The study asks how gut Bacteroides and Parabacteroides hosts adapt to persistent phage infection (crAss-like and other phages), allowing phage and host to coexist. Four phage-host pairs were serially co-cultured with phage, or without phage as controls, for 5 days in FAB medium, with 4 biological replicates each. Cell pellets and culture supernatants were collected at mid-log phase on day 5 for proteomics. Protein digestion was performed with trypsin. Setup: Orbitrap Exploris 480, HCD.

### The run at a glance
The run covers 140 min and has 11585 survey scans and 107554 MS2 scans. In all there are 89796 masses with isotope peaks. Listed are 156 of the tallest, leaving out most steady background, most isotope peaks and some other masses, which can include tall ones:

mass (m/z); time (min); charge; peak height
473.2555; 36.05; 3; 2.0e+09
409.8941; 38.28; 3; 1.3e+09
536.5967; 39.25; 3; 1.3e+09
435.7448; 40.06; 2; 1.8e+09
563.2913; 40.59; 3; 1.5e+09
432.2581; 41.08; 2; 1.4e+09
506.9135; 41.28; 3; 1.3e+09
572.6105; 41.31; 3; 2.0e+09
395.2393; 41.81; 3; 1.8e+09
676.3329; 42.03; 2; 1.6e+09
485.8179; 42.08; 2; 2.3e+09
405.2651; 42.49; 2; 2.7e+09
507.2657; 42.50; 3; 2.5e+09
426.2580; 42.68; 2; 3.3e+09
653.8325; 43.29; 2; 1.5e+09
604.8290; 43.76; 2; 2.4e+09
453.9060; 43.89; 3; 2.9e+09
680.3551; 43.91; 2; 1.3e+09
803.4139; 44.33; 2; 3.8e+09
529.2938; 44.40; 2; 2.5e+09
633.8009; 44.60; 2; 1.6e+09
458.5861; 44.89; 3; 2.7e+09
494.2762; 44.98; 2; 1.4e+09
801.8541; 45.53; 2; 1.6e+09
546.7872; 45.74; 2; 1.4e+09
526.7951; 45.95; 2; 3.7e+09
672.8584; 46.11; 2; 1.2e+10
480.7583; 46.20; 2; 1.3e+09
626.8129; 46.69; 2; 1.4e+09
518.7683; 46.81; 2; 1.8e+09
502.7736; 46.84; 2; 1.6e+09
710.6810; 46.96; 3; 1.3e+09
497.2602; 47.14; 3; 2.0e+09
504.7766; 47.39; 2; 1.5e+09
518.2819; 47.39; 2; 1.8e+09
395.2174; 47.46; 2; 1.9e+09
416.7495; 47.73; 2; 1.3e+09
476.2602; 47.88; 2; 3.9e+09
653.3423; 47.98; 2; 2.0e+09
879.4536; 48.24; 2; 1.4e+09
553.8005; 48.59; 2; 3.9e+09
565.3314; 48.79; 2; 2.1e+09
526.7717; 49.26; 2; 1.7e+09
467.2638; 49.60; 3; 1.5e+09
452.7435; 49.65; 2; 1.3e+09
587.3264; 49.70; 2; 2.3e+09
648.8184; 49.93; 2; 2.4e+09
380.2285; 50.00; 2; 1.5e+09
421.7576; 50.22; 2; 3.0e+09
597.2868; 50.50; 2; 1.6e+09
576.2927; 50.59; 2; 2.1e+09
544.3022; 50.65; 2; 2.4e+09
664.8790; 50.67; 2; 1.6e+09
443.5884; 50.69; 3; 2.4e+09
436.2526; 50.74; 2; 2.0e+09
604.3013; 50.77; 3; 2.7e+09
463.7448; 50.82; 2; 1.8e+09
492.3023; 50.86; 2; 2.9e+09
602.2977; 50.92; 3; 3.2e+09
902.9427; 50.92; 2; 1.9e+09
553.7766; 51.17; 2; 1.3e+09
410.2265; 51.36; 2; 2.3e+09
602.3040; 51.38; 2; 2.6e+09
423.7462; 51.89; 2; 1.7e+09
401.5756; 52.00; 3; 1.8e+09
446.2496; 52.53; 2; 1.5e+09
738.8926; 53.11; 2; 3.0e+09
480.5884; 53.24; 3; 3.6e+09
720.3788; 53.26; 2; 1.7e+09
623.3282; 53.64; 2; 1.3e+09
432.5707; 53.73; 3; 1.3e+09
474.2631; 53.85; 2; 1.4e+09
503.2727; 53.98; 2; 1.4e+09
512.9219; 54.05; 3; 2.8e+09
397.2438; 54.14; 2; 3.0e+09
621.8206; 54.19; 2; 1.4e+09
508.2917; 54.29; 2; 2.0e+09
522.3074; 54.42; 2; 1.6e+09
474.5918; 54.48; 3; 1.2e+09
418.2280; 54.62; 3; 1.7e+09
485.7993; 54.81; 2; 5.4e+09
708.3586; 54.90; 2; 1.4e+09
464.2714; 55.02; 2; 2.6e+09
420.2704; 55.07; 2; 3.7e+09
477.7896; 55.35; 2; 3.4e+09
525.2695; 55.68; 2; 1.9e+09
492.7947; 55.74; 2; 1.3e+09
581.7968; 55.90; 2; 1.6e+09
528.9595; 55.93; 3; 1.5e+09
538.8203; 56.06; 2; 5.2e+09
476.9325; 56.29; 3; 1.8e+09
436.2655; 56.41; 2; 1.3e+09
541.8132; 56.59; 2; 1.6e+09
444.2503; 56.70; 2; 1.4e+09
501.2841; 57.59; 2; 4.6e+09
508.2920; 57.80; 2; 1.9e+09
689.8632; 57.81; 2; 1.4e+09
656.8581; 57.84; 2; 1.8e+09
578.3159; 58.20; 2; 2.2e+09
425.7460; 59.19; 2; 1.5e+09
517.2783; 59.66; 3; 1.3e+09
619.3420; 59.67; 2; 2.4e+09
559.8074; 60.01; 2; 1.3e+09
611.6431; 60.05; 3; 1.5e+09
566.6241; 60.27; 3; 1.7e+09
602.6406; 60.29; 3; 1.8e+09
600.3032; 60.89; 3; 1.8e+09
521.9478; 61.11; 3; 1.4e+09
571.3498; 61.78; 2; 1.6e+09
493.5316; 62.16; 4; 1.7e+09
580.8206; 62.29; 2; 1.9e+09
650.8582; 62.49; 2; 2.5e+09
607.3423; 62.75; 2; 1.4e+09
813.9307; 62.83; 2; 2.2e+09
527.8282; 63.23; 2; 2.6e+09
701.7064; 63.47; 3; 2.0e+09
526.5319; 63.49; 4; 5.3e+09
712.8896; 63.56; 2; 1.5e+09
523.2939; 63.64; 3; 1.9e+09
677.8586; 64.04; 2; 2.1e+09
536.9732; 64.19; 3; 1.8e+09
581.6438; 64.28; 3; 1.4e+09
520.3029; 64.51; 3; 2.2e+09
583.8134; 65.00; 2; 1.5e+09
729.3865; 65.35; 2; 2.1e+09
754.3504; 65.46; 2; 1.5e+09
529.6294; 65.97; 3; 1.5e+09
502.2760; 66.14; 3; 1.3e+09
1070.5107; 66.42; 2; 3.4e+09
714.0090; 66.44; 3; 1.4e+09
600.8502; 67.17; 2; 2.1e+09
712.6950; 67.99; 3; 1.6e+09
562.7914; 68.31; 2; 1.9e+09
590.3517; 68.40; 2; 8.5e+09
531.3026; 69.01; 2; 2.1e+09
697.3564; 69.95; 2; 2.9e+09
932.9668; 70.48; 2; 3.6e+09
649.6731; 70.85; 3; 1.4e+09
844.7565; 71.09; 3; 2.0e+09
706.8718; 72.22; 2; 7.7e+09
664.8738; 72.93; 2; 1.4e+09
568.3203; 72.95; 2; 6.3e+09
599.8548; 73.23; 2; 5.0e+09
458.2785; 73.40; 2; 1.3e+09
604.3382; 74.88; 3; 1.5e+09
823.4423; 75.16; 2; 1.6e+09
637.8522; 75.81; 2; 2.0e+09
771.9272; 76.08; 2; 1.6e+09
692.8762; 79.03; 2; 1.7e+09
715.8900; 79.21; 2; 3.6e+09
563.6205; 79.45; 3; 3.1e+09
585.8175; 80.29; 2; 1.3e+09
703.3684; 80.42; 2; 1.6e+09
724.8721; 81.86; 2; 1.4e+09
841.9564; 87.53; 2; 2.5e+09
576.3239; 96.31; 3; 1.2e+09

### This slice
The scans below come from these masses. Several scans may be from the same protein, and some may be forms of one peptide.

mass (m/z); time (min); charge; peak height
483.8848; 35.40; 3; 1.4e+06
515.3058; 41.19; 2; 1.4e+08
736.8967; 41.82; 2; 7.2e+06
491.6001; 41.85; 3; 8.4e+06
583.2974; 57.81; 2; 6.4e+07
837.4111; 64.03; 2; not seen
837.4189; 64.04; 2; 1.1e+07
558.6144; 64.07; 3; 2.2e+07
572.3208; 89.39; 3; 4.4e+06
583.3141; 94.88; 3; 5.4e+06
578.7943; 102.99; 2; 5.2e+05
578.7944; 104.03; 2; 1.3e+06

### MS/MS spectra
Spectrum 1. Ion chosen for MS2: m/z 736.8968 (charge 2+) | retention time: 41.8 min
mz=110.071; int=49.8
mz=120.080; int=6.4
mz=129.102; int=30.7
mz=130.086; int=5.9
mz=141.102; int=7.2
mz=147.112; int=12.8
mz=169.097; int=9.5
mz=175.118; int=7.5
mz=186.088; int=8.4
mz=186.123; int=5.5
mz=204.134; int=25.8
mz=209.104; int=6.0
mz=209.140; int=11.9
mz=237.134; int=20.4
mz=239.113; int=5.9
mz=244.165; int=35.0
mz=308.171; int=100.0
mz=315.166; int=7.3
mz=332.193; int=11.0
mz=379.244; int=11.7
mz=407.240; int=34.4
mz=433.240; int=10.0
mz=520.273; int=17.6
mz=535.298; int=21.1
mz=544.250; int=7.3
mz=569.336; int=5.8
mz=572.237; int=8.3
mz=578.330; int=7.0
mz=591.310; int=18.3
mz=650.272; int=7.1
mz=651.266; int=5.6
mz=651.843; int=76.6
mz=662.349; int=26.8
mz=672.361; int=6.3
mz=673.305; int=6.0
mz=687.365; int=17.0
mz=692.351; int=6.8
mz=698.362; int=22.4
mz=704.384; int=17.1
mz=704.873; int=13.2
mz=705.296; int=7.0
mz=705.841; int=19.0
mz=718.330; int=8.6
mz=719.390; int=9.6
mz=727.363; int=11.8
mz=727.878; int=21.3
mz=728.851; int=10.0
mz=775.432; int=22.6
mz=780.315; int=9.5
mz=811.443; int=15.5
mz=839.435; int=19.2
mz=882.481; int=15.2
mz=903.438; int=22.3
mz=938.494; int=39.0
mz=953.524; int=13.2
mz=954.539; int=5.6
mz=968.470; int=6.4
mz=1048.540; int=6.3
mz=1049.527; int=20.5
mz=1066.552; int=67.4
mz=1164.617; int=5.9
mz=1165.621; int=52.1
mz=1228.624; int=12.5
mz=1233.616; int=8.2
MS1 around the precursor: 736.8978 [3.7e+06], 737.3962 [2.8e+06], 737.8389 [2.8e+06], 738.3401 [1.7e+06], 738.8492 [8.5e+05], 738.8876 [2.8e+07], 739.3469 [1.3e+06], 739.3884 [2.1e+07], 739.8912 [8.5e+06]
Likeliest peptide: VAHVQYIAASTQGK - almost certain
Protein: GNAT family N-acetyltransferase (DWX27_13740, A0AAQ0RSA2, Bacteroides intestinalis)
Ion assignments: 308.171 = b_3, 651.843 = y_12++, 1066.552 = y_10, 1165.621 = y_11, 110.071 = immonium H, 938.494 = y_9, 407.240 = b_4, 129.102 = y_1-H2O, 662.349 = y_7, 204.134 = y_2, 775.432 = y_8, 698.362 = b_6, 535.298 = b_5, 1049.527 = y_10-NH3, 237.134 = int HV, 591.310 = y_6, 520.273 = y_5, 687.365 = y_13++, 811.443 = b_7, 882.481 = b_8, 953.524 = b_9, 147.112 = y_1, 209.140 = int HV-CO, 379.244 = a_4, 332.193 = y_3, 433.240 = y_4, 186.088 = int QG, 315.166 = y_3-NH3, 1048.540 = y_10-H2O, 209.104 = int AH, 130.086 = y_1-NH3, 186.123 = y_2-H2O

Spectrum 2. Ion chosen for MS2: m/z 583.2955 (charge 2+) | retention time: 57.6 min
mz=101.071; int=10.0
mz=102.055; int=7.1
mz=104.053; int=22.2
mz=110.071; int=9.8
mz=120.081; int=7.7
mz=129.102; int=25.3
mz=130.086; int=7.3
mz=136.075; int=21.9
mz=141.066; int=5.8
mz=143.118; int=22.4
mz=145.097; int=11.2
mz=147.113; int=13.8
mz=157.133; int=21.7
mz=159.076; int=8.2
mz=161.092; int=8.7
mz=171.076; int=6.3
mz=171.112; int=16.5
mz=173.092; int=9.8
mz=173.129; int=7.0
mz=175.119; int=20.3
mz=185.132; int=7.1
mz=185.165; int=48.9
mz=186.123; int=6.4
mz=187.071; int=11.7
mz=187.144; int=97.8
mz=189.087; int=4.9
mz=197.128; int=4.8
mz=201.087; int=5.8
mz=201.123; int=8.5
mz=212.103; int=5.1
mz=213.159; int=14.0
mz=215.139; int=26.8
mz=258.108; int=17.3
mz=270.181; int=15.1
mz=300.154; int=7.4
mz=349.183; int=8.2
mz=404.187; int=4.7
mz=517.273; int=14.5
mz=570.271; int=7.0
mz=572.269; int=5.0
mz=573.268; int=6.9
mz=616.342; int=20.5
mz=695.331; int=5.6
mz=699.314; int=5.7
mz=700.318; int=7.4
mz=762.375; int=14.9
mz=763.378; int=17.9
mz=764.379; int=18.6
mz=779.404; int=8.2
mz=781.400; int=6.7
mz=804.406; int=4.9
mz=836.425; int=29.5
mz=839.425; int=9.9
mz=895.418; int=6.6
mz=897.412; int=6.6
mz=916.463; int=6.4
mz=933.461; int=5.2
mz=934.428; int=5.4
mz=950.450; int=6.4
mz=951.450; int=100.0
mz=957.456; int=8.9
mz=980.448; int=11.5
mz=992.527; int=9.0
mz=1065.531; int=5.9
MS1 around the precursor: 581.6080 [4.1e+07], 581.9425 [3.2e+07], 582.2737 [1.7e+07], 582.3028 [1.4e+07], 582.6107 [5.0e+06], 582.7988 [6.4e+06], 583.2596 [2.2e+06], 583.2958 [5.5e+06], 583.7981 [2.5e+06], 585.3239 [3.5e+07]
Likeliest peptide: TLDGYVINDR - almost certain
Protein: Archaeal ATPase (BILFYP9_03971, A0A6N2WYG1, Bacteroides intestinalis)
Ion assignments: 951.450 = y_8, 187.144 = a_2, 185.165 = int VI-CO, 836.425 = y_7, 215.139 = b_2, 136.075 = immonium Y, 616.342 = y_5, 175.119 = y_1, 762.375 = y_6-NH3, 517.273 = y_4, 213.159 = int VI, 779.404 = y_6, 934.428 = y_8-NH3, 197.128 = b_2-H2O, 404.187 = y_3

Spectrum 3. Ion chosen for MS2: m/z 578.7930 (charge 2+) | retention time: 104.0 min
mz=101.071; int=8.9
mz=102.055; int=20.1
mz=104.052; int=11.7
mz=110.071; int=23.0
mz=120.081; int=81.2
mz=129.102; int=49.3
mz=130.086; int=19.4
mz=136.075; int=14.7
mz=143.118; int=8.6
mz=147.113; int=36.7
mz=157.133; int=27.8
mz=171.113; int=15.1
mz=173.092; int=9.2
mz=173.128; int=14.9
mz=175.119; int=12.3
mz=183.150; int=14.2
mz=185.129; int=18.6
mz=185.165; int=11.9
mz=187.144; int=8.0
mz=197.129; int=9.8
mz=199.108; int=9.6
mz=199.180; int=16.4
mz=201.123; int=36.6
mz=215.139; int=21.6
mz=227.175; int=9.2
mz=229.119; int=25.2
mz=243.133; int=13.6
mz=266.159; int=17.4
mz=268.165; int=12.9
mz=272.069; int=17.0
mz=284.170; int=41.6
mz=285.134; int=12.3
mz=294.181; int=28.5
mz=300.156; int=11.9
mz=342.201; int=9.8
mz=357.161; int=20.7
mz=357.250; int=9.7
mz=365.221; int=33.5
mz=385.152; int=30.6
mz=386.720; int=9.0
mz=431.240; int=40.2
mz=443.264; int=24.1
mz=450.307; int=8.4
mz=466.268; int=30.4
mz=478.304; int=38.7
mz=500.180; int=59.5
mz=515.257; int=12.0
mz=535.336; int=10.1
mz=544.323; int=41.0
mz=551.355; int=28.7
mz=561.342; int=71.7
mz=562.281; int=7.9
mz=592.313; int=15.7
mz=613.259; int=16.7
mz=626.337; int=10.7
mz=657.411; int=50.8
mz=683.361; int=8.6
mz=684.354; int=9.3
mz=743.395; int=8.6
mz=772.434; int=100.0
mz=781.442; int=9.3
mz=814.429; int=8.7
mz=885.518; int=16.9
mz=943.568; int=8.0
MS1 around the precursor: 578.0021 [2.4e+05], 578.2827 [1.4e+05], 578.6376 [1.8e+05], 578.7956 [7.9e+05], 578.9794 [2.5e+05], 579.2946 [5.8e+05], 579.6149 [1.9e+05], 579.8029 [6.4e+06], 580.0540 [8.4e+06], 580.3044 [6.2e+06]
Likeliest peptide: C(pyrocam)GALDLLFHK - more likely than not
Protein: GNAT family N-acetyltransferase (DWX27_13740, A0AAQ0RSA2, Bacteroides intestinalis), if the peptide is right
Ion assignments: 772.434 = y_6, 120.081 = immonium F, 500.180 = b_5, 657.411 = y_5, 129.102 = y_1-H2O, 284.170 = y_2, 544.323 = y_4, 431.240 = y_3, 147.113 = y_1, 201.123 = int LD-CO, 385.152 = b_4, 157.133 = int AL-CO, 229.119 = int LD, 443.264 = y_7++, 110.071 = immonium H, 357.161 = a_4, 130.086 = y_1-NH3, 185.129 = int AL, 266.159 = y_2-H2O, 272.069 = b_3, 885.518 = y_7, 613.259 = b_6, 199.180 = int LL-CO, 285.134 = int FH, 300.156 = int ALD, 342.201 = int LDL, 227.175 = int LL, 386.720 = y_6++

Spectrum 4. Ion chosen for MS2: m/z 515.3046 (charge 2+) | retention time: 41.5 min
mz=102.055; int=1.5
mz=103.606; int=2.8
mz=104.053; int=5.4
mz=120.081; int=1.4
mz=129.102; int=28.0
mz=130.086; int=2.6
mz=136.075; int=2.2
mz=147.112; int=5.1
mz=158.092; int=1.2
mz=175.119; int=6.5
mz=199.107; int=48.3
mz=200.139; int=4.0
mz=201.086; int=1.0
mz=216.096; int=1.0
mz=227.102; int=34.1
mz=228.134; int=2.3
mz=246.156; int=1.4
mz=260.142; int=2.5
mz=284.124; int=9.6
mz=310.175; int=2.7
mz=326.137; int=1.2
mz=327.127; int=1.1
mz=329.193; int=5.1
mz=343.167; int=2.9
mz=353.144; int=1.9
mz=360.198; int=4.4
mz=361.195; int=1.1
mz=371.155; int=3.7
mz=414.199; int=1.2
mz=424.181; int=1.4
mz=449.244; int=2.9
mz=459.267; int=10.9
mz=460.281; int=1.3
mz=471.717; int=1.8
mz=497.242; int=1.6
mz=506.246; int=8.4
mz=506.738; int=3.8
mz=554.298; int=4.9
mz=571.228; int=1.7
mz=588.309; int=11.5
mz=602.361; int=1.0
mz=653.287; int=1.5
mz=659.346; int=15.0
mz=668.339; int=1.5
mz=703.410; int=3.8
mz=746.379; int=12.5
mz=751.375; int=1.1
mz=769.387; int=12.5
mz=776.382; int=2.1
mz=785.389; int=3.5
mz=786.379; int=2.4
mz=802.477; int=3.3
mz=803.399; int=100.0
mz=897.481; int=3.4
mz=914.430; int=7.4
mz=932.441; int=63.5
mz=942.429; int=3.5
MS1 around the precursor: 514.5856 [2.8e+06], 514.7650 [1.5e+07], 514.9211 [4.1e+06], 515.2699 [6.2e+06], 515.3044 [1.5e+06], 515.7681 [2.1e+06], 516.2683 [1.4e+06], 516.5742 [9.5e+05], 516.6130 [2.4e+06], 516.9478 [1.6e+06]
Likeliest peptide: unknown

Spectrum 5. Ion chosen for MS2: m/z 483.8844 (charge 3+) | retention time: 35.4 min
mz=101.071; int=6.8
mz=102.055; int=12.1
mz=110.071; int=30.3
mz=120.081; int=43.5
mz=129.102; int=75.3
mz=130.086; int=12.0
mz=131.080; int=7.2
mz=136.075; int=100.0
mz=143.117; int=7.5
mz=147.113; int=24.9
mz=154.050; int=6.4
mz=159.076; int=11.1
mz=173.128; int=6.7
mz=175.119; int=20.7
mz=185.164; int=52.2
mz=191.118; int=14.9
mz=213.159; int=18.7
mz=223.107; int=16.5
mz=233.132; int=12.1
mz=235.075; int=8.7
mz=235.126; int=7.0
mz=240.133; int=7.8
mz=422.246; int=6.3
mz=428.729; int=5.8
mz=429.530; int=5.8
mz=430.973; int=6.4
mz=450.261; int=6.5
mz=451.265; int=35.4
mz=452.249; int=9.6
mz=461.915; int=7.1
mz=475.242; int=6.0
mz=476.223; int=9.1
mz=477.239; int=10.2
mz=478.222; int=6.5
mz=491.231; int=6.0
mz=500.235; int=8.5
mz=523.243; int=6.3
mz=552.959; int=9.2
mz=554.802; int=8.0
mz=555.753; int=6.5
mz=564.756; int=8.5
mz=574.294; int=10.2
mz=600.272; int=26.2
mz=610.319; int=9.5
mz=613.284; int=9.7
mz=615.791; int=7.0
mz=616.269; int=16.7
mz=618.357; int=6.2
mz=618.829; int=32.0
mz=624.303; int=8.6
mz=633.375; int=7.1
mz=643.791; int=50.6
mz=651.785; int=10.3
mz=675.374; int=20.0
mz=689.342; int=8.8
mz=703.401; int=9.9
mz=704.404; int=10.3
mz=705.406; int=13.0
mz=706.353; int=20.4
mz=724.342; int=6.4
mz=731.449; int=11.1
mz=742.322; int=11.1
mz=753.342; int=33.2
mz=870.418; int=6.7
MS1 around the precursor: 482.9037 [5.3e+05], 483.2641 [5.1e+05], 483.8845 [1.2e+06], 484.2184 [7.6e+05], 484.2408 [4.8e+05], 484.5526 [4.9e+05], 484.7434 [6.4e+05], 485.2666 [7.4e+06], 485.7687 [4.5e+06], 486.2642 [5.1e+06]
Likeliest peptide: YSAEEKEHWDR - almost certain
Protein: GNAT family N-acetyltransferase (DWX27_13740, A0AAQ0RSA2, Bacteroides intestinalis)
Ion assignments: 136.075 = immonium Y, 643.791 = y_10++, 110.071 = immonium H, 600.272 = y_9++, 175.119 = y_1, 223.107 = a_2, 102.055 = immonium E, 742.322 = y_5, 613.284 = y_4, 476.223 = y_3, 564.756 = y_8++, 500.235 = y_7++, 870.418 = y_6, 555.753 = y_8-H2O++, 491.231 = y_7-H2O++, 429.530 = y_10+++

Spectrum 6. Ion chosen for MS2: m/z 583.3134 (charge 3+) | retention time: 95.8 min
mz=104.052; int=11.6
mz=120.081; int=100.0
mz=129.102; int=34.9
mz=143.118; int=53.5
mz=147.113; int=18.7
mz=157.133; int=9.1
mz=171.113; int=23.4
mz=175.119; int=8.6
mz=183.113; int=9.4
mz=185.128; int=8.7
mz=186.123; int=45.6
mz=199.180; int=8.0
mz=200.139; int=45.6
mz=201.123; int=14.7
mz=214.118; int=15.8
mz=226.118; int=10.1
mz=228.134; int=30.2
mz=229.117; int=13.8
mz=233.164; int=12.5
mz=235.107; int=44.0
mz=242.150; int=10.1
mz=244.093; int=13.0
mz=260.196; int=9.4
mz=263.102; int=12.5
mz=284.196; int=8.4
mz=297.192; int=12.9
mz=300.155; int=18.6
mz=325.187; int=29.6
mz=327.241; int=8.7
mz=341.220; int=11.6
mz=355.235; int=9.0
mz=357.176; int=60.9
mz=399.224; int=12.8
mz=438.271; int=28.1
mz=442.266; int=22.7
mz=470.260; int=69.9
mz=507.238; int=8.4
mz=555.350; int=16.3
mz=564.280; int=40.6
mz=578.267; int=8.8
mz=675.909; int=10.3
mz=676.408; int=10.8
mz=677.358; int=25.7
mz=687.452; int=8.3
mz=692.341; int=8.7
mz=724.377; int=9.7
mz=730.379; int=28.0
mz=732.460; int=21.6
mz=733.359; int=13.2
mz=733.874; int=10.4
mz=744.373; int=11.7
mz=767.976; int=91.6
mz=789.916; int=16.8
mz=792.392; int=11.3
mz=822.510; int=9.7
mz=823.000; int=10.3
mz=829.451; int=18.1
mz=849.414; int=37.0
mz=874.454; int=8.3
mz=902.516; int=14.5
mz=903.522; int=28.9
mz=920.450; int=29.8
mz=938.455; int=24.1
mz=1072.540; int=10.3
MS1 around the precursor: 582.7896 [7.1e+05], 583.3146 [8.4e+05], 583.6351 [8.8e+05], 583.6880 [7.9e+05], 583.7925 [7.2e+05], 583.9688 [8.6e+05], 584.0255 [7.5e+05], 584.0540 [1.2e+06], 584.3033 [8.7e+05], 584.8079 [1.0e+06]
Likeliest peptide: QVIEESGLTKKDC(cam)LK - less likely
Protein: Uncharacterized protein (GA424_27100, A0A6A2RK68, Bacteroides xylanisolvens), if the peptide is right
Ion assignments: 470.260 = b_4, 200.139 = a_2, 129.102 = y_1-H2O, 228.134 = b_2, 442.266 = a_4, 147.113 = y_1, 341.220 = b_3, 260.196 = y_2
Looks chimeric with: IKVEEMVAGDIGC(cam)TVK/3 at m/z 583.64, with 564.280 = y_5, 730.379 = b_6, 792.392 = y_7, 829.451 = b_7, 849.414 = y_8, 920.450 = y_9, 1072.540 = b_10

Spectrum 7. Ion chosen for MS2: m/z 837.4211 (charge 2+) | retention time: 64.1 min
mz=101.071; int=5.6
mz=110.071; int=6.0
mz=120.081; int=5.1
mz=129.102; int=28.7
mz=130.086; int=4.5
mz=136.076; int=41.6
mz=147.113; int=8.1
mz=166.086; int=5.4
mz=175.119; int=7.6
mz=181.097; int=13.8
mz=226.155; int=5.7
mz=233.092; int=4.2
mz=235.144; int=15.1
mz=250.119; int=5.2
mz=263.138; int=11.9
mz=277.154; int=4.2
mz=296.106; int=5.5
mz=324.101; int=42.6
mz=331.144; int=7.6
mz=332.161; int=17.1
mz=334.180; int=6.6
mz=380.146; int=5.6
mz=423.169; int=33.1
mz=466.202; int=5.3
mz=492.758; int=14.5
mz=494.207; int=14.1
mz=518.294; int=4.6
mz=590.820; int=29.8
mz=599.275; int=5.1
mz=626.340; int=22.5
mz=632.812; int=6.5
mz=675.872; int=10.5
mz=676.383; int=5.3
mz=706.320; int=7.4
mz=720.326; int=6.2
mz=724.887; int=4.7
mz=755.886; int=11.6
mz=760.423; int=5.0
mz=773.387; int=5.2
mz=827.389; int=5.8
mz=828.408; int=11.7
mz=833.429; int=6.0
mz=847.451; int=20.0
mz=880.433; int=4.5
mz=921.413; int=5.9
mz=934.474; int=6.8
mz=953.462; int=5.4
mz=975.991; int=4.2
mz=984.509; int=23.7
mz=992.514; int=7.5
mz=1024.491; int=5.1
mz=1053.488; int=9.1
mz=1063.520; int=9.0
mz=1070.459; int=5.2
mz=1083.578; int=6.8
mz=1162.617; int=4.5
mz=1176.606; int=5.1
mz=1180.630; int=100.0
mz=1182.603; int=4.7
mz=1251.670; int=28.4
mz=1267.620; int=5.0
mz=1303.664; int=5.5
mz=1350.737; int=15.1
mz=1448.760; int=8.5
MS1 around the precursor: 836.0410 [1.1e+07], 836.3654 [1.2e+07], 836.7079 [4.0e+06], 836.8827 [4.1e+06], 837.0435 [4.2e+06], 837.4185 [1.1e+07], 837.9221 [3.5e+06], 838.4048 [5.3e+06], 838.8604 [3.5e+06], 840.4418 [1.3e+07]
Likeliest peptide: YC(cam)VAPVHSLEEITR - almost certain
Protein: GNAT family N-acetyltransferase (DWX27_13740, A0AAQ0RSA2, Bacteroides intestinalis)
Ion assignments: 1180.630 = y_10, 324.101 = b_2, 136.076 = immonium Y, 423.169 = b_3, 590.820 = y_10++, 1251.670 = y_11, 984.509 = y_8, 626.340 = y_11++, 847.451 = y_7, 1350.737 = y_12, 492.758 = y_8++, 494.207 = b_4, 828.408 = parent-H2O++, 755.886 = y_13++, 675.872 = y_12++, 175.119 = y_1, 331.144 = int C(cam)VA, 1083.578 = y_9, 110.071 = immonium H, 827.389 = b_7, 296.106 = a_2, 760.423 = y_6, 518.294 = y_4, 1162.617 = y_10-H2O

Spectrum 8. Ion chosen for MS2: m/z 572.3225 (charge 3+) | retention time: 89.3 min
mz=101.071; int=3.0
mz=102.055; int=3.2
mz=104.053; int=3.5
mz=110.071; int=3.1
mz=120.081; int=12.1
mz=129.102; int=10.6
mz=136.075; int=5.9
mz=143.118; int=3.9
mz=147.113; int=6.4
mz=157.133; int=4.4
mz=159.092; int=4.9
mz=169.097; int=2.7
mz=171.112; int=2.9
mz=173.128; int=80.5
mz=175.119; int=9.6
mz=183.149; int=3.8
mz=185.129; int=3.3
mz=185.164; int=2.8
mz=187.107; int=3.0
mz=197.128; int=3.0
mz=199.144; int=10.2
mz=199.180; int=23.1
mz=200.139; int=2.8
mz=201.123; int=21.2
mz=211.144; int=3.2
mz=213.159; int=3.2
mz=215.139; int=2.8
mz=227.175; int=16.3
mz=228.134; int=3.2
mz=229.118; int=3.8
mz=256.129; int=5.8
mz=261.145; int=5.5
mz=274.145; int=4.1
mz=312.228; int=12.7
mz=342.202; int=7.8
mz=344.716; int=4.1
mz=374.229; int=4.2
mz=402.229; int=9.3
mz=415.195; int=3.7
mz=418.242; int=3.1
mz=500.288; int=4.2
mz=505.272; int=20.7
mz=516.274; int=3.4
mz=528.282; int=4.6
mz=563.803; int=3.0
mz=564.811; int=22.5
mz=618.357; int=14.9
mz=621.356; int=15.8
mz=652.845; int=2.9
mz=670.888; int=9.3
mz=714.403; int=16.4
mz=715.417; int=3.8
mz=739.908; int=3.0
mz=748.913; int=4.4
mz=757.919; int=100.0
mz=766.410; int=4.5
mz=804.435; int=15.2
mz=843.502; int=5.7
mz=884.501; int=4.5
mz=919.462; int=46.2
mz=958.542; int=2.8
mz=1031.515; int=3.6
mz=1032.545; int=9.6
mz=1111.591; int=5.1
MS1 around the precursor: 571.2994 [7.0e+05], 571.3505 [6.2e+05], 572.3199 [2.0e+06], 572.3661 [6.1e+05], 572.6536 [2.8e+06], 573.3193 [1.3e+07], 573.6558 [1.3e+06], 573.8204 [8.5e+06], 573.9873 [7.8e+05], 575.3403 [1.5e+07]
Likeliest peptide: SISSVIPLDDRLPFR - almost certain
Protein: GNAT family N-acetyltransferase (DWX27_13740, A0AAQ0RSA2, Bacteroides intestinalis)
Ion assignments: 757.919 = y_13++, 173.128 = a_2, 564.811 = y_9++, 201.123 = b_2, 714.403 = y_12++, 621.356 = y_10++, 120.081 = immonium F, 175.119 = y_1, 402.229 = y_6++, 670.888 = y_11++, 1111.591 = y_9-NH3, 748.913 = y_13-H2O++, 344.716 = y_5++, 229.118 = int LD, 183.149 = int IP-CO, 211.144 = int IP, 213.159 = int VI, 187.107 = int SV, 185.164 = int VI-CO, 169.097 = int SV-H2O
Looks chimeric with: ILDWLSVSGR/2 at m/z 573.32, with 227.175 = b_2, 342.202 = b_3, 418.242 = y_4, 505.272 = y_5, 528.282 = b_4, 618.357 = y_6, 804.435 = y_7, 919.462 = y_8, 1032.545 = y_9

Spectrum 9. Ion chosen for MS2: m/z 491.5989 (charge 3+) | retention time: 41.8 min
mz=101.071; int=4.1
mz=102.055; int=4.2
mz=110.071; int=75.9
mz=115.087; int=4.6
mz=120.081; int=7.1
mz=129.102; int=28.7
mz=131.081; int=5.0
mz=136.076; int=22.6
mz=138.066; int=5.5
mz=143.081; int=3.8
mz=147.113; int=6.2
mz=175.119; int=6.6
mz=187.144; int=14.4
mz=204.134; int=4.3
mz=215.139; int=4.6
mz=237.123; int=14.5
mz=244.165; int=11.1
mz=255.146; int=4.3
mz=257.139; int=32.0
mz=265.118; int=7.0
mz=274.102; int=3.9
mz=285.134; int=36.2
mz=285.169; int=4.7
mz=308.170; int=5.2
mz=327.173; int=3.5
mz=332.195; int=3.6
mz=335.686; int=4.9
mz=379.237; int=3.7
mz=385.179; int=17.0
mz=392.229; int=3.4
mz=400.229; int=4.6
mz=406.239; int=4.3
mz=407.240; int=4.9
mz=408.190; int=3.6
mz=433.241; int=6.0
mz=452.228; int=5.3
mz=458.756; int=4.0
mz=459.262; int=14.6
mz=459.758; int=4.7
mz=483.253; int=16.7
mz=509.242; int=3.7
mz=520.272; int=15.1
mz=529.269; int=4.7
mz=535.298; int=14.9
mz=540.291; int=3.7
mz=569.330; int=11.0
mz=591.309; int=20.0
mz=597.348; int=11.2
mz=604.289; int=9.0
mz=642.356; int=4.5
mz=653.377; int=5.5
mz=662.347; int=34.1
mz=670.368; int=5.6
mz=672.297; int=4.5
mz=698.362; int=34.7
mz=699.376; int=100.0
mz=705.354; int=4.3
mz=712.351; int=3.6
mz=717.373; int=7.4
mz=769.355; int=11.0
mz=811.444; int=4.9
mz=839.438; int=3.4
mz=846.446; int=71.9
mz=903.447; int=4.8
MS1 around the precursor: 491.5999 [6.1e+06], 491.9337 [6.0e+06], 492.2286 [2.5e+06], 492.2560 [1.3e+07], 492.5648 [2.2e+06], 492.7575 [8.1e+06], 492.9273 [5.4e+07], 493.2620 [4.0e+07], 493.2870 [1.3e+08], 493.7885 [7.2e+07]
Same neutral mass as scan 1, at another charge and at about the same time. Recurring here: that scan's b_7, y_1, y_2, y_3, y_4, y_5, y_6 and y_7.
Likeliest peptide: VAHVQYIAASTQGK - almost certain
Protein: GNAT family N-acetyltransferase (DWX27_13740, A0AAQ0RSA2, Bacteroides intestinalis)
Ion assignments: 110.071 = immonium H, 698.362 = b_6, 662.347 = y_7, 129.102 = y_1-H2O, 136.076 = immonium Y, 591.309 = y_6, 520.272 = y_5, 535.298 = b_5, 147.113 = y_1, 433.241 = y_4, 670.368 = a_6, 308.170 = b_3, 811.444 = b_7, 407.240 = b_4, 204.134 = y_2, 101.071 = immonium Q, 332.195 = y_3
Looks chimeric with: HFGIEQPR/2 at m/z 492.25, with 175.119 = y_1, 285.134 = b_2, 400.229 = y_3, 529.269 = y_4, 642.356 = y_5, 699.376 = y_6, 846.446 = y_7

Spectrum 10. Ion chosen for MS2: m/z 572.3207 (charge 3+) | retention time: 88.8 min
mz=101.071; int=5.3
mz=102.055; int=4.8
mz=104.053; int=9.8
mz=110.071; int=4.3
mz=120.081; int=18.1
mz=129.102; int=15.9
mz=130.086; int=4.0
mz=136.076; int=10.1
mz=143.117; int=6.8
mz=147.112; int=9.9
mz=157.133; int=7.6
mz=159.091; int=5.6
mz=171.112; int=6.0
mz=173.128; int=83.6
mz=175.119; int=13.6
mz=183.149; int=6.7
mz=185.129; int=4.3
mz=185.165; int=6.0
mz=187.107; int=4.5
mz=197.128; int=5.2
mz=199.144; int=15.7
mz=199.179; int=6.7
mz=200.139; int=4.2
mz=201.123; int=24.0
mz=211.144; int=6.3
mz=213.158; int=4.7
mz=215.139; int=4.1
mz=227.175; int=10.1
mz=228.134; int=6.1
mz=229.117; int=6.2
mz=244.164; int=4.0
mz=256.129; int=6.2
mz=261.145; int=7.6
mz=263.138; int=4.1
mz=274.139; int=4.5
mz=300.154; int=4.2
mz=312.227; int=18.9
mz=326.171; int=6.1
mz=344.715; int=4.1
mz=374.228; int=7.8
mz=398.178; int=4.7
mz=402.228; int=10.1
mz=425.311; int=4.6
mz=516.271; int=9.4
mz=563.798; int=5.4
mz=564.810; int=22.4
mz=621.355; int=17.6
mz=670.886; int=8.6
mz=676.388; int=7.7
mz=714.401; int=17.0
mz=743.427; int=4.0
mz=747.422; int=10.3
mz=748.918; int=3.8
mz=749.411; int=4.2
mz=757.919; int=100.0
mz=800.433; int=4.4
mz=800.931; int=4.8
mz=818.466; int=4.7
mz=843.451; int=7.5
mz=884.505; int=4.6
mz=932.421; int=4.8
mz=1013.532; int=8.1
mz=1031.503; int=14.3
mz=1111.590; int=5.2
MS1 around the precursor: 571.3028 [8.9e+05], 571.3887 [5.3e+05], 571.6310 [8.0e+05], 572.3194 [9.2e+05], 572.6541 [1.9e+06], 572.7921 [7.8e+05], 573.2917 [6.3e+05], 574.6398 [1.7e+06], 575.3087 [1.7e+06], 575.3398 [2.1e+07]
The same precursor as scan 8 and at about the same time. Shared peaks include scan 8's y_1, y_5++, y_6++, y_9++, y_10++, y_11++, y_12++ and y_13++.
Likeliest peptide: SISSVIPLDDRLPFR - almost certain
Protein: GNAT family N-acetyltransferase (DWX27_13740, A0AAQ0RSA2, Bacteroides intestinalis)
Ion assignments: 757.919 = y_13++, 173.128 = a_2, 201.123 = b_2, 564.810 = y_9++, 120.081 = immonium F, 621.355 = y_10++, 714.401 = y_12++, 175.119 = y_1, 402.228 = y_6++, 670.886 = y_11++, 183.149 = int IP-CO, 211.144 = int IP, 256.129 = int SSV-H2O, 229.117 = int LD, 326.171 = int PLD, 185.165 = int VI-CO, 1111.590 = y_9-NH3, 213.158 = int VI, 187.107 = int SV, 274.139 = int SSV, 749.411 = y_13-NH3++, 344.715 = y_5++, 748.918 = y_13-H2O++

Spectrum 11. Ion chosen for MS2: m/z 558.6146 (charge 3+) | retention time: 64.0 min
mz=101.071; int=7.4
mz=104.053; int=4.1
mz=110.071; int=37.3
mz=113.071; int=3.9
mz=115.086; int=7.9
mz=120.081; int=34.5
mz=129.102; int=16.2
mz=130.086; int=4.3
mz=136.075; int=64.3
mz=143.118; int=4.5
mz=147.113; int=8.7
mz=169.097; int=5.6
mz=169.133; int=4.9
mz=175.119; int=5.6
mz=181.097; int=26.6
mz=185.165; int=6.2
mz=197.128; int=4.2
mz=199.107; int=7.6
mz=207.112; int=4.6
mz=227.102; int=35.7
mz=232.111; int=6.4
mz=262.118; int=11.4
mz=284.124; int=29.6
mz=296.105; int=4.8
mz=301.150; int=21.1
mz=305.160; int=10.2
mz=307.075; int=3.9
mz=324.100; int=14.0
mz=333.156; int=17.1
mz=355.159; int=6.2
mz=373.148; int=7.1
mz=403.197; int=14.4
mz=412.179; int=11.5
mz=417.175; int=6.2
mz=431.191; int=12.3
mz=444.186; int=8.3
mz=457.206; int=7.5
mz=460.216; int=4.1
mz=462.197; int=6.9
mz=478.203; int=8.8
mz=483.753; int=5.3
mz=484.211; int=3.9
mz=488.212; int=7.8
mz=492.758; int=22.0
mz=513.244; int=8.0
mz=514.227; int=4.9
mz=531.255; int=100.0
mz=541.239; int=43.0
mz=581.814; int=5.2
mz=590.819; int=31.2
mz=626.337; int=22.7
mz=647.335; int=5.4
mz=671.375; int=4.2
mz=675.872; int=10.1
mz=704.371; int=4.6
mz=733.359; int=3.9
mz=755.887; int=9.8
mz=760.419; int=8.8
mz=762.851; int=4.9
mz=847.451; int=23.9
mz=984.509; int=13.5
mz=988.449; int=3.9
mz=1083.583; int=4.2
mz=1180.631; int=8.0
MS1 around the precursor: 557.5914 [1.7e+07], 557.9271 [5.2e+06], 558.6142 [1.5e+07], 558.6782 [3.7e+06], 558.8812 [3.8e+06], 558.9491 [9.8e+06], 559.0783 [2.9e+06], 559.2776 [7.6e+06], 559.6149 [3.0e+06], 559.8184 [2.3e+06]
Same neutral mass as scan 7, in a different charge state and at about the same time. Shared peaks include scan 7's y_8, y_8++, y_9, y_10, y_10++, y_11++, y_12++ and y_13++.
Likeliest peptide: YC(cam)VAPVHSLEEITR - almost certain
Protein: GNAT family N-acetyltransferase (DWX27_13740, A0AAQ0RSA2, Bacteroides intestinalis)
Ion assignments: 136.075 = immonium Y, 110.071 = immonium H, 590.819 = y_10++, 847.451 = y_7, 626.337 = y_11++, 492.758 = y_8++, 324.100 = b_2, 984.509 = y_8, 675.872 = y_12++, 755.887 = y_13++, 760.419 = y_6, 1180.631 = y_10, 175.119 = y_1, 647.335 = y_5, 483.753 = y_8-H2O++, 581.814 = y_10-H2O++, 296.105 = a_2, 1083.583 = y_9

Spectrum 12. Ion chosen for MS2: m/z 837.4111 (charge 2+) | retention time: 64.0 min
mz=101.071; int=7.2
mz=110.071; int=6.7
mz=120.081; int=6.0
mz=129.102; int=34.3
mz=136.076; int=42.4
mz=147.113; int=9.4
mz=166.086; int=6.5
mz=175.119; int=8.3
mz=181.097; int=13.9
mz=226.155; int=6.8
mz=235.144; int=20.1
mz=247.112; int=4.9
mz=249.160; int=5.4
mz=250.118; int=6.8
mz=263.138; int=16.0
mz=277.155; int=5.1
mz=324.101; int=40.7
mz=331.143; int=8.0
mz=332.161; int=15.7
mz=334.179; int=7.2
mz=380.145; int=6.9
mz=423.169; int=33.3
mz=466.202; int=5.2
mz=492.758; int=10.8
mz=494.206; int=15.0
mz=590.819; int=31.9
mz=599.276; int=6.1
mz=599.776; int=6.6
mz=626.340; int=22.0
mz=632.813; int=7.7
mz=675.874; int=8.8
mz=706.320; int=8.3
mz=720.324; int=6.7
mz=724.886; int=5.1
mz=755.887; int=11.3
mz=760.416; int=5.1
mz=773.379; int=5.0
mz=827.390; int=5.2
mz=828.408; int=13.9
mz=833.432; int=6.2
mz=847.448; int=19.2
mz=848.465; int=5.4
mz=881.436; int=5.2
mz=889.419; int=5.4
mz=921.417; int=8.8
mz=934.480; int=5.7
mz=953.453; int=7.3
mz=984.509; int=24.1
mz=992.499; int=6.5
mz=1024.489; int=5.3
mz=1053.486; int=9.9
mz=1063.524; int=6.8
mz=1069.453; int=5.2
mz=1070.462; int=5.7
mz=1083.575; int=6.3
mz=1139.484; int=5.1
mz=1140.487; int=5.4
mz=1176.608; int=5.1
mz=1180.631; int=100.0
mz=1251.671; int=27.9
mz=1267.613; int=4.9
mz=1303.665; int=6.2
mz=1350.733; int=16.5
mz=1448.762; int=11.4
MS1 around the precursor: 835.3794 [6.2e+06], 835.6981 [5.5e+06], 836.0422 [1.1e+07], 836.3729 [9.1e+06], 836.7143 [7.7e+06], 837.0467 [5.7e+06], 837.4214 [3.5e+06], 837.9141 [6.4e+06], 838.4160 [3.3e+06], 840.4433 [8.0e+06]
Same neutral mass as scan 11, in a different charge state and at about the same time. The peaks in common include scan 11's y_8, y_8++, y_9, y_10, y_10++, y_11++, y_12++ and y_13++.
Likeliest peptide: YC(cam)VAPVHSLEEITR - highly likely
Protein: GNAT family N-acetyltransferase (DWX27_13740, A0AAQ0RSA2, Bacteroides intestinalis)
Ion assignments: 1180.631 = y_10, 136.076 = immonium Y, 324.101 = b_2, 423.169 = b_3, 590.819 = y_10++, 1251.671 = y_11, 984.509 = y_8, 626.340 = y_11++, 847.448 = y_7, 1350.733 = y_12, 494.206 = b_4, 828.408 = parent-H2O++, 755.887 = y_13++, 492.758 = y_8++, 675.874 = y_12++, 175.119 = y_1, 331.143 = int C(cam)VA, 110.071 = immonium H, 1083.575 = y_9, 827.390 = b_7, 760.416 = y_6

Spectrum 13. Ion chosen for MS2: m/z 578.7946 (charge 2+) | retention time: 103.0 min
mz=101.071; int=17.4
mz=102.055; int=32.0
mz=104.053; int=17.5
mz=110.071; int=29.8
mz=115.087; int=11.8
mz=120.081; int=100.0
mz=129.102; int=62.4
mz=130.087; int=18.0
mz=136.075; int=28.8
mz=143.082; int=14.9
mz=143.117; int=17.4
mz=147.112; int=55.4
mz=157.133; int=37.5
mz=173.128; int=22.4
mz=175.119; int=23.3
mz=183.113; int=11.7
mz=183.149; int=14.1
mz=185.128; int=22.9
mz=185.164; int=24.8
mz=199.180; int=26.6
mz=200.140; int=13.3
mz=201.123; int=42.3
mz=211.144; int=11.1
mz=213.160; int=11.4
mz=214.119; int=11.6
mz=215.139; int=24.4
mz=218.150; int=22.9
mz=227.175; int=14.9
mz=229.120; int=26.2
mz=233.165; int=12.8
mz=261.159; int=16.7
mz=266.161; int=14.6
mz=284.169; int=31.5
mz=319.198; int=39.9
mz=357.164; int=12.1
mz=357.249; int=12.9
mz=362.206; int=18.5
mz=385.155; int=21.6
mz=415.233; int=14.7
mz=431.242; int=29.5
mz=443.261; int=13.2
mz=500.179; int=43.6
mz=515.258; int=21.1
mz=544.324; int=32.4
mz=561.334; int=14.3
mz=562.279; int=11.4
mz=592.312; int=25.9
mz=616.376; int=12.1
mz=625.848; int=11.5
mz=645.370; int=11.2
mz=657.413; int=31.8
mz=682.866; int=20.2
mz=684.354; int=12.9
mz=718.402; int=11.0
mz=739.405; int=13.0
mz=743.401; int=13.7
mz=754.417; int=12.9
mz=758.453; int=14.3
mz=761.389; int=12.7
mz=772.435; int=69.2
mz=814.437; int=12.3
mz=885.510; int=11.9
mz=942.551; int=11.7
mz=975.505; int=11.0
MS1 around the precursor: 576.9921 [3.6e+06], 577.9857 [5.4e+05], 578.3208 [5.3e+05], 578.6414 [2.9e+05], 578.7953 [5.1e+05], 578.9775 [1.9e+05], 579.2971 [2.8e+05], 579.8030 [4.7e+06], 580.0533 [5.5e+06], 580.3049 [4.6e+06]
Likeliest peptide: C(pyrocam)GALDLLFHK - more likely than not
Protein: GNAT family N-acetyltransferase (DWX27_13740, A0AAQ0RSA2, Bacteroides intestinalis), if the peptide is right
Ion assignments: 120.081 = immonium F, 772.435 = y_6, 129.102 = y_1-H2O, 147.112 = y_1, 500.179 = b_5, 544.324 = y_4, 657.413 = y_5, 284.169 = y_2, 110.071 = immonium H, 431.242 = y_3, 385.155 = b_4, 130.087 = y_1-NH3, 266.161 = y_2-H2O, 443.261 = y_7++, 754.417 = y_6-H2O, 885.510 = y_7

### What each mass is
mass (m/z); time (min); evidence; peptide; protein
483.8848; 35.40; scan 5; YSAEEKEHWDR; GNAT family N-acetyltransferase (A0AAQ0RSA2)
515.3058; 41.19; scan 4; unknown; -
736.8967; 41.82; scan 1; VAHVQYIAASTQGK; GNAT family N-acetyltransferase (A0AAQ0RSA2)
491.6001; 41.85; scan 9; VAHVQYIAASTQGK; GNAT family N-acetyltransferase (A0AAQ0RSA2)
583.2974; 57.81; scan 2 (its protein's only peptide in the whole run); TLDGYVINDR; Archaeal ATPase (A0A6N2WYG1) (rests on one peptide)
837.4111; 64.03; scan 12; YC(cam)VAPVHSLEEITR; GNAT family N-acetyltransferase (A0AAQ0RSA2)
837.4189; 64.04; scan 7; YC(cam)VAPVHSLEEITR; GNAT family N-acetyltransferase (A0AAQ0RSA2)
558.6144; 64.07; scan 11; YC(cam)VAPVHSLEEITR; GNAT family N-acetyltransferase (A0AAQ0RSA2)
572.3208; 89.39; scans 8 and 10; SISSVIPLDDRLPFR; GNAT family N-acetyltransferase (A0AAQ0RSA2)
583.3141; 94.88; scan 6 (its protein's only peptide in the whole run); QVIEESGLTKKDC(cam)LK (only a guess); Uncharacterized protein (A0A6A2RK68), if the peptide is right (rests on one peptide)
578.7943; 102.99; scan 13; C(pyrocam)GALDLLFHK (uncertain); GNAT family N-acetyltransferase (A0AAQ0RSA2), if the peptide is right
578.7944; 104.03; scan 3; C(pyrocam)GALDLLFHK (uncertain); GNAT family N-acetyltransferase (A0AAQ0RSA2), if the peptide is right

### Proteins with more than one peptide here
- Scans 1, 5, 7, 8, 9, 10, 11 and 12: 4 peptides of GNAT family N-acetyltransferase (DWX27_13740, A0AAQ0RSA2, Bacteroides intestinalis). These scans cover residues 16-26, 150-164, 202-215 and 247-260 of its 321 residues. Scans 3 and 13 may belong here too.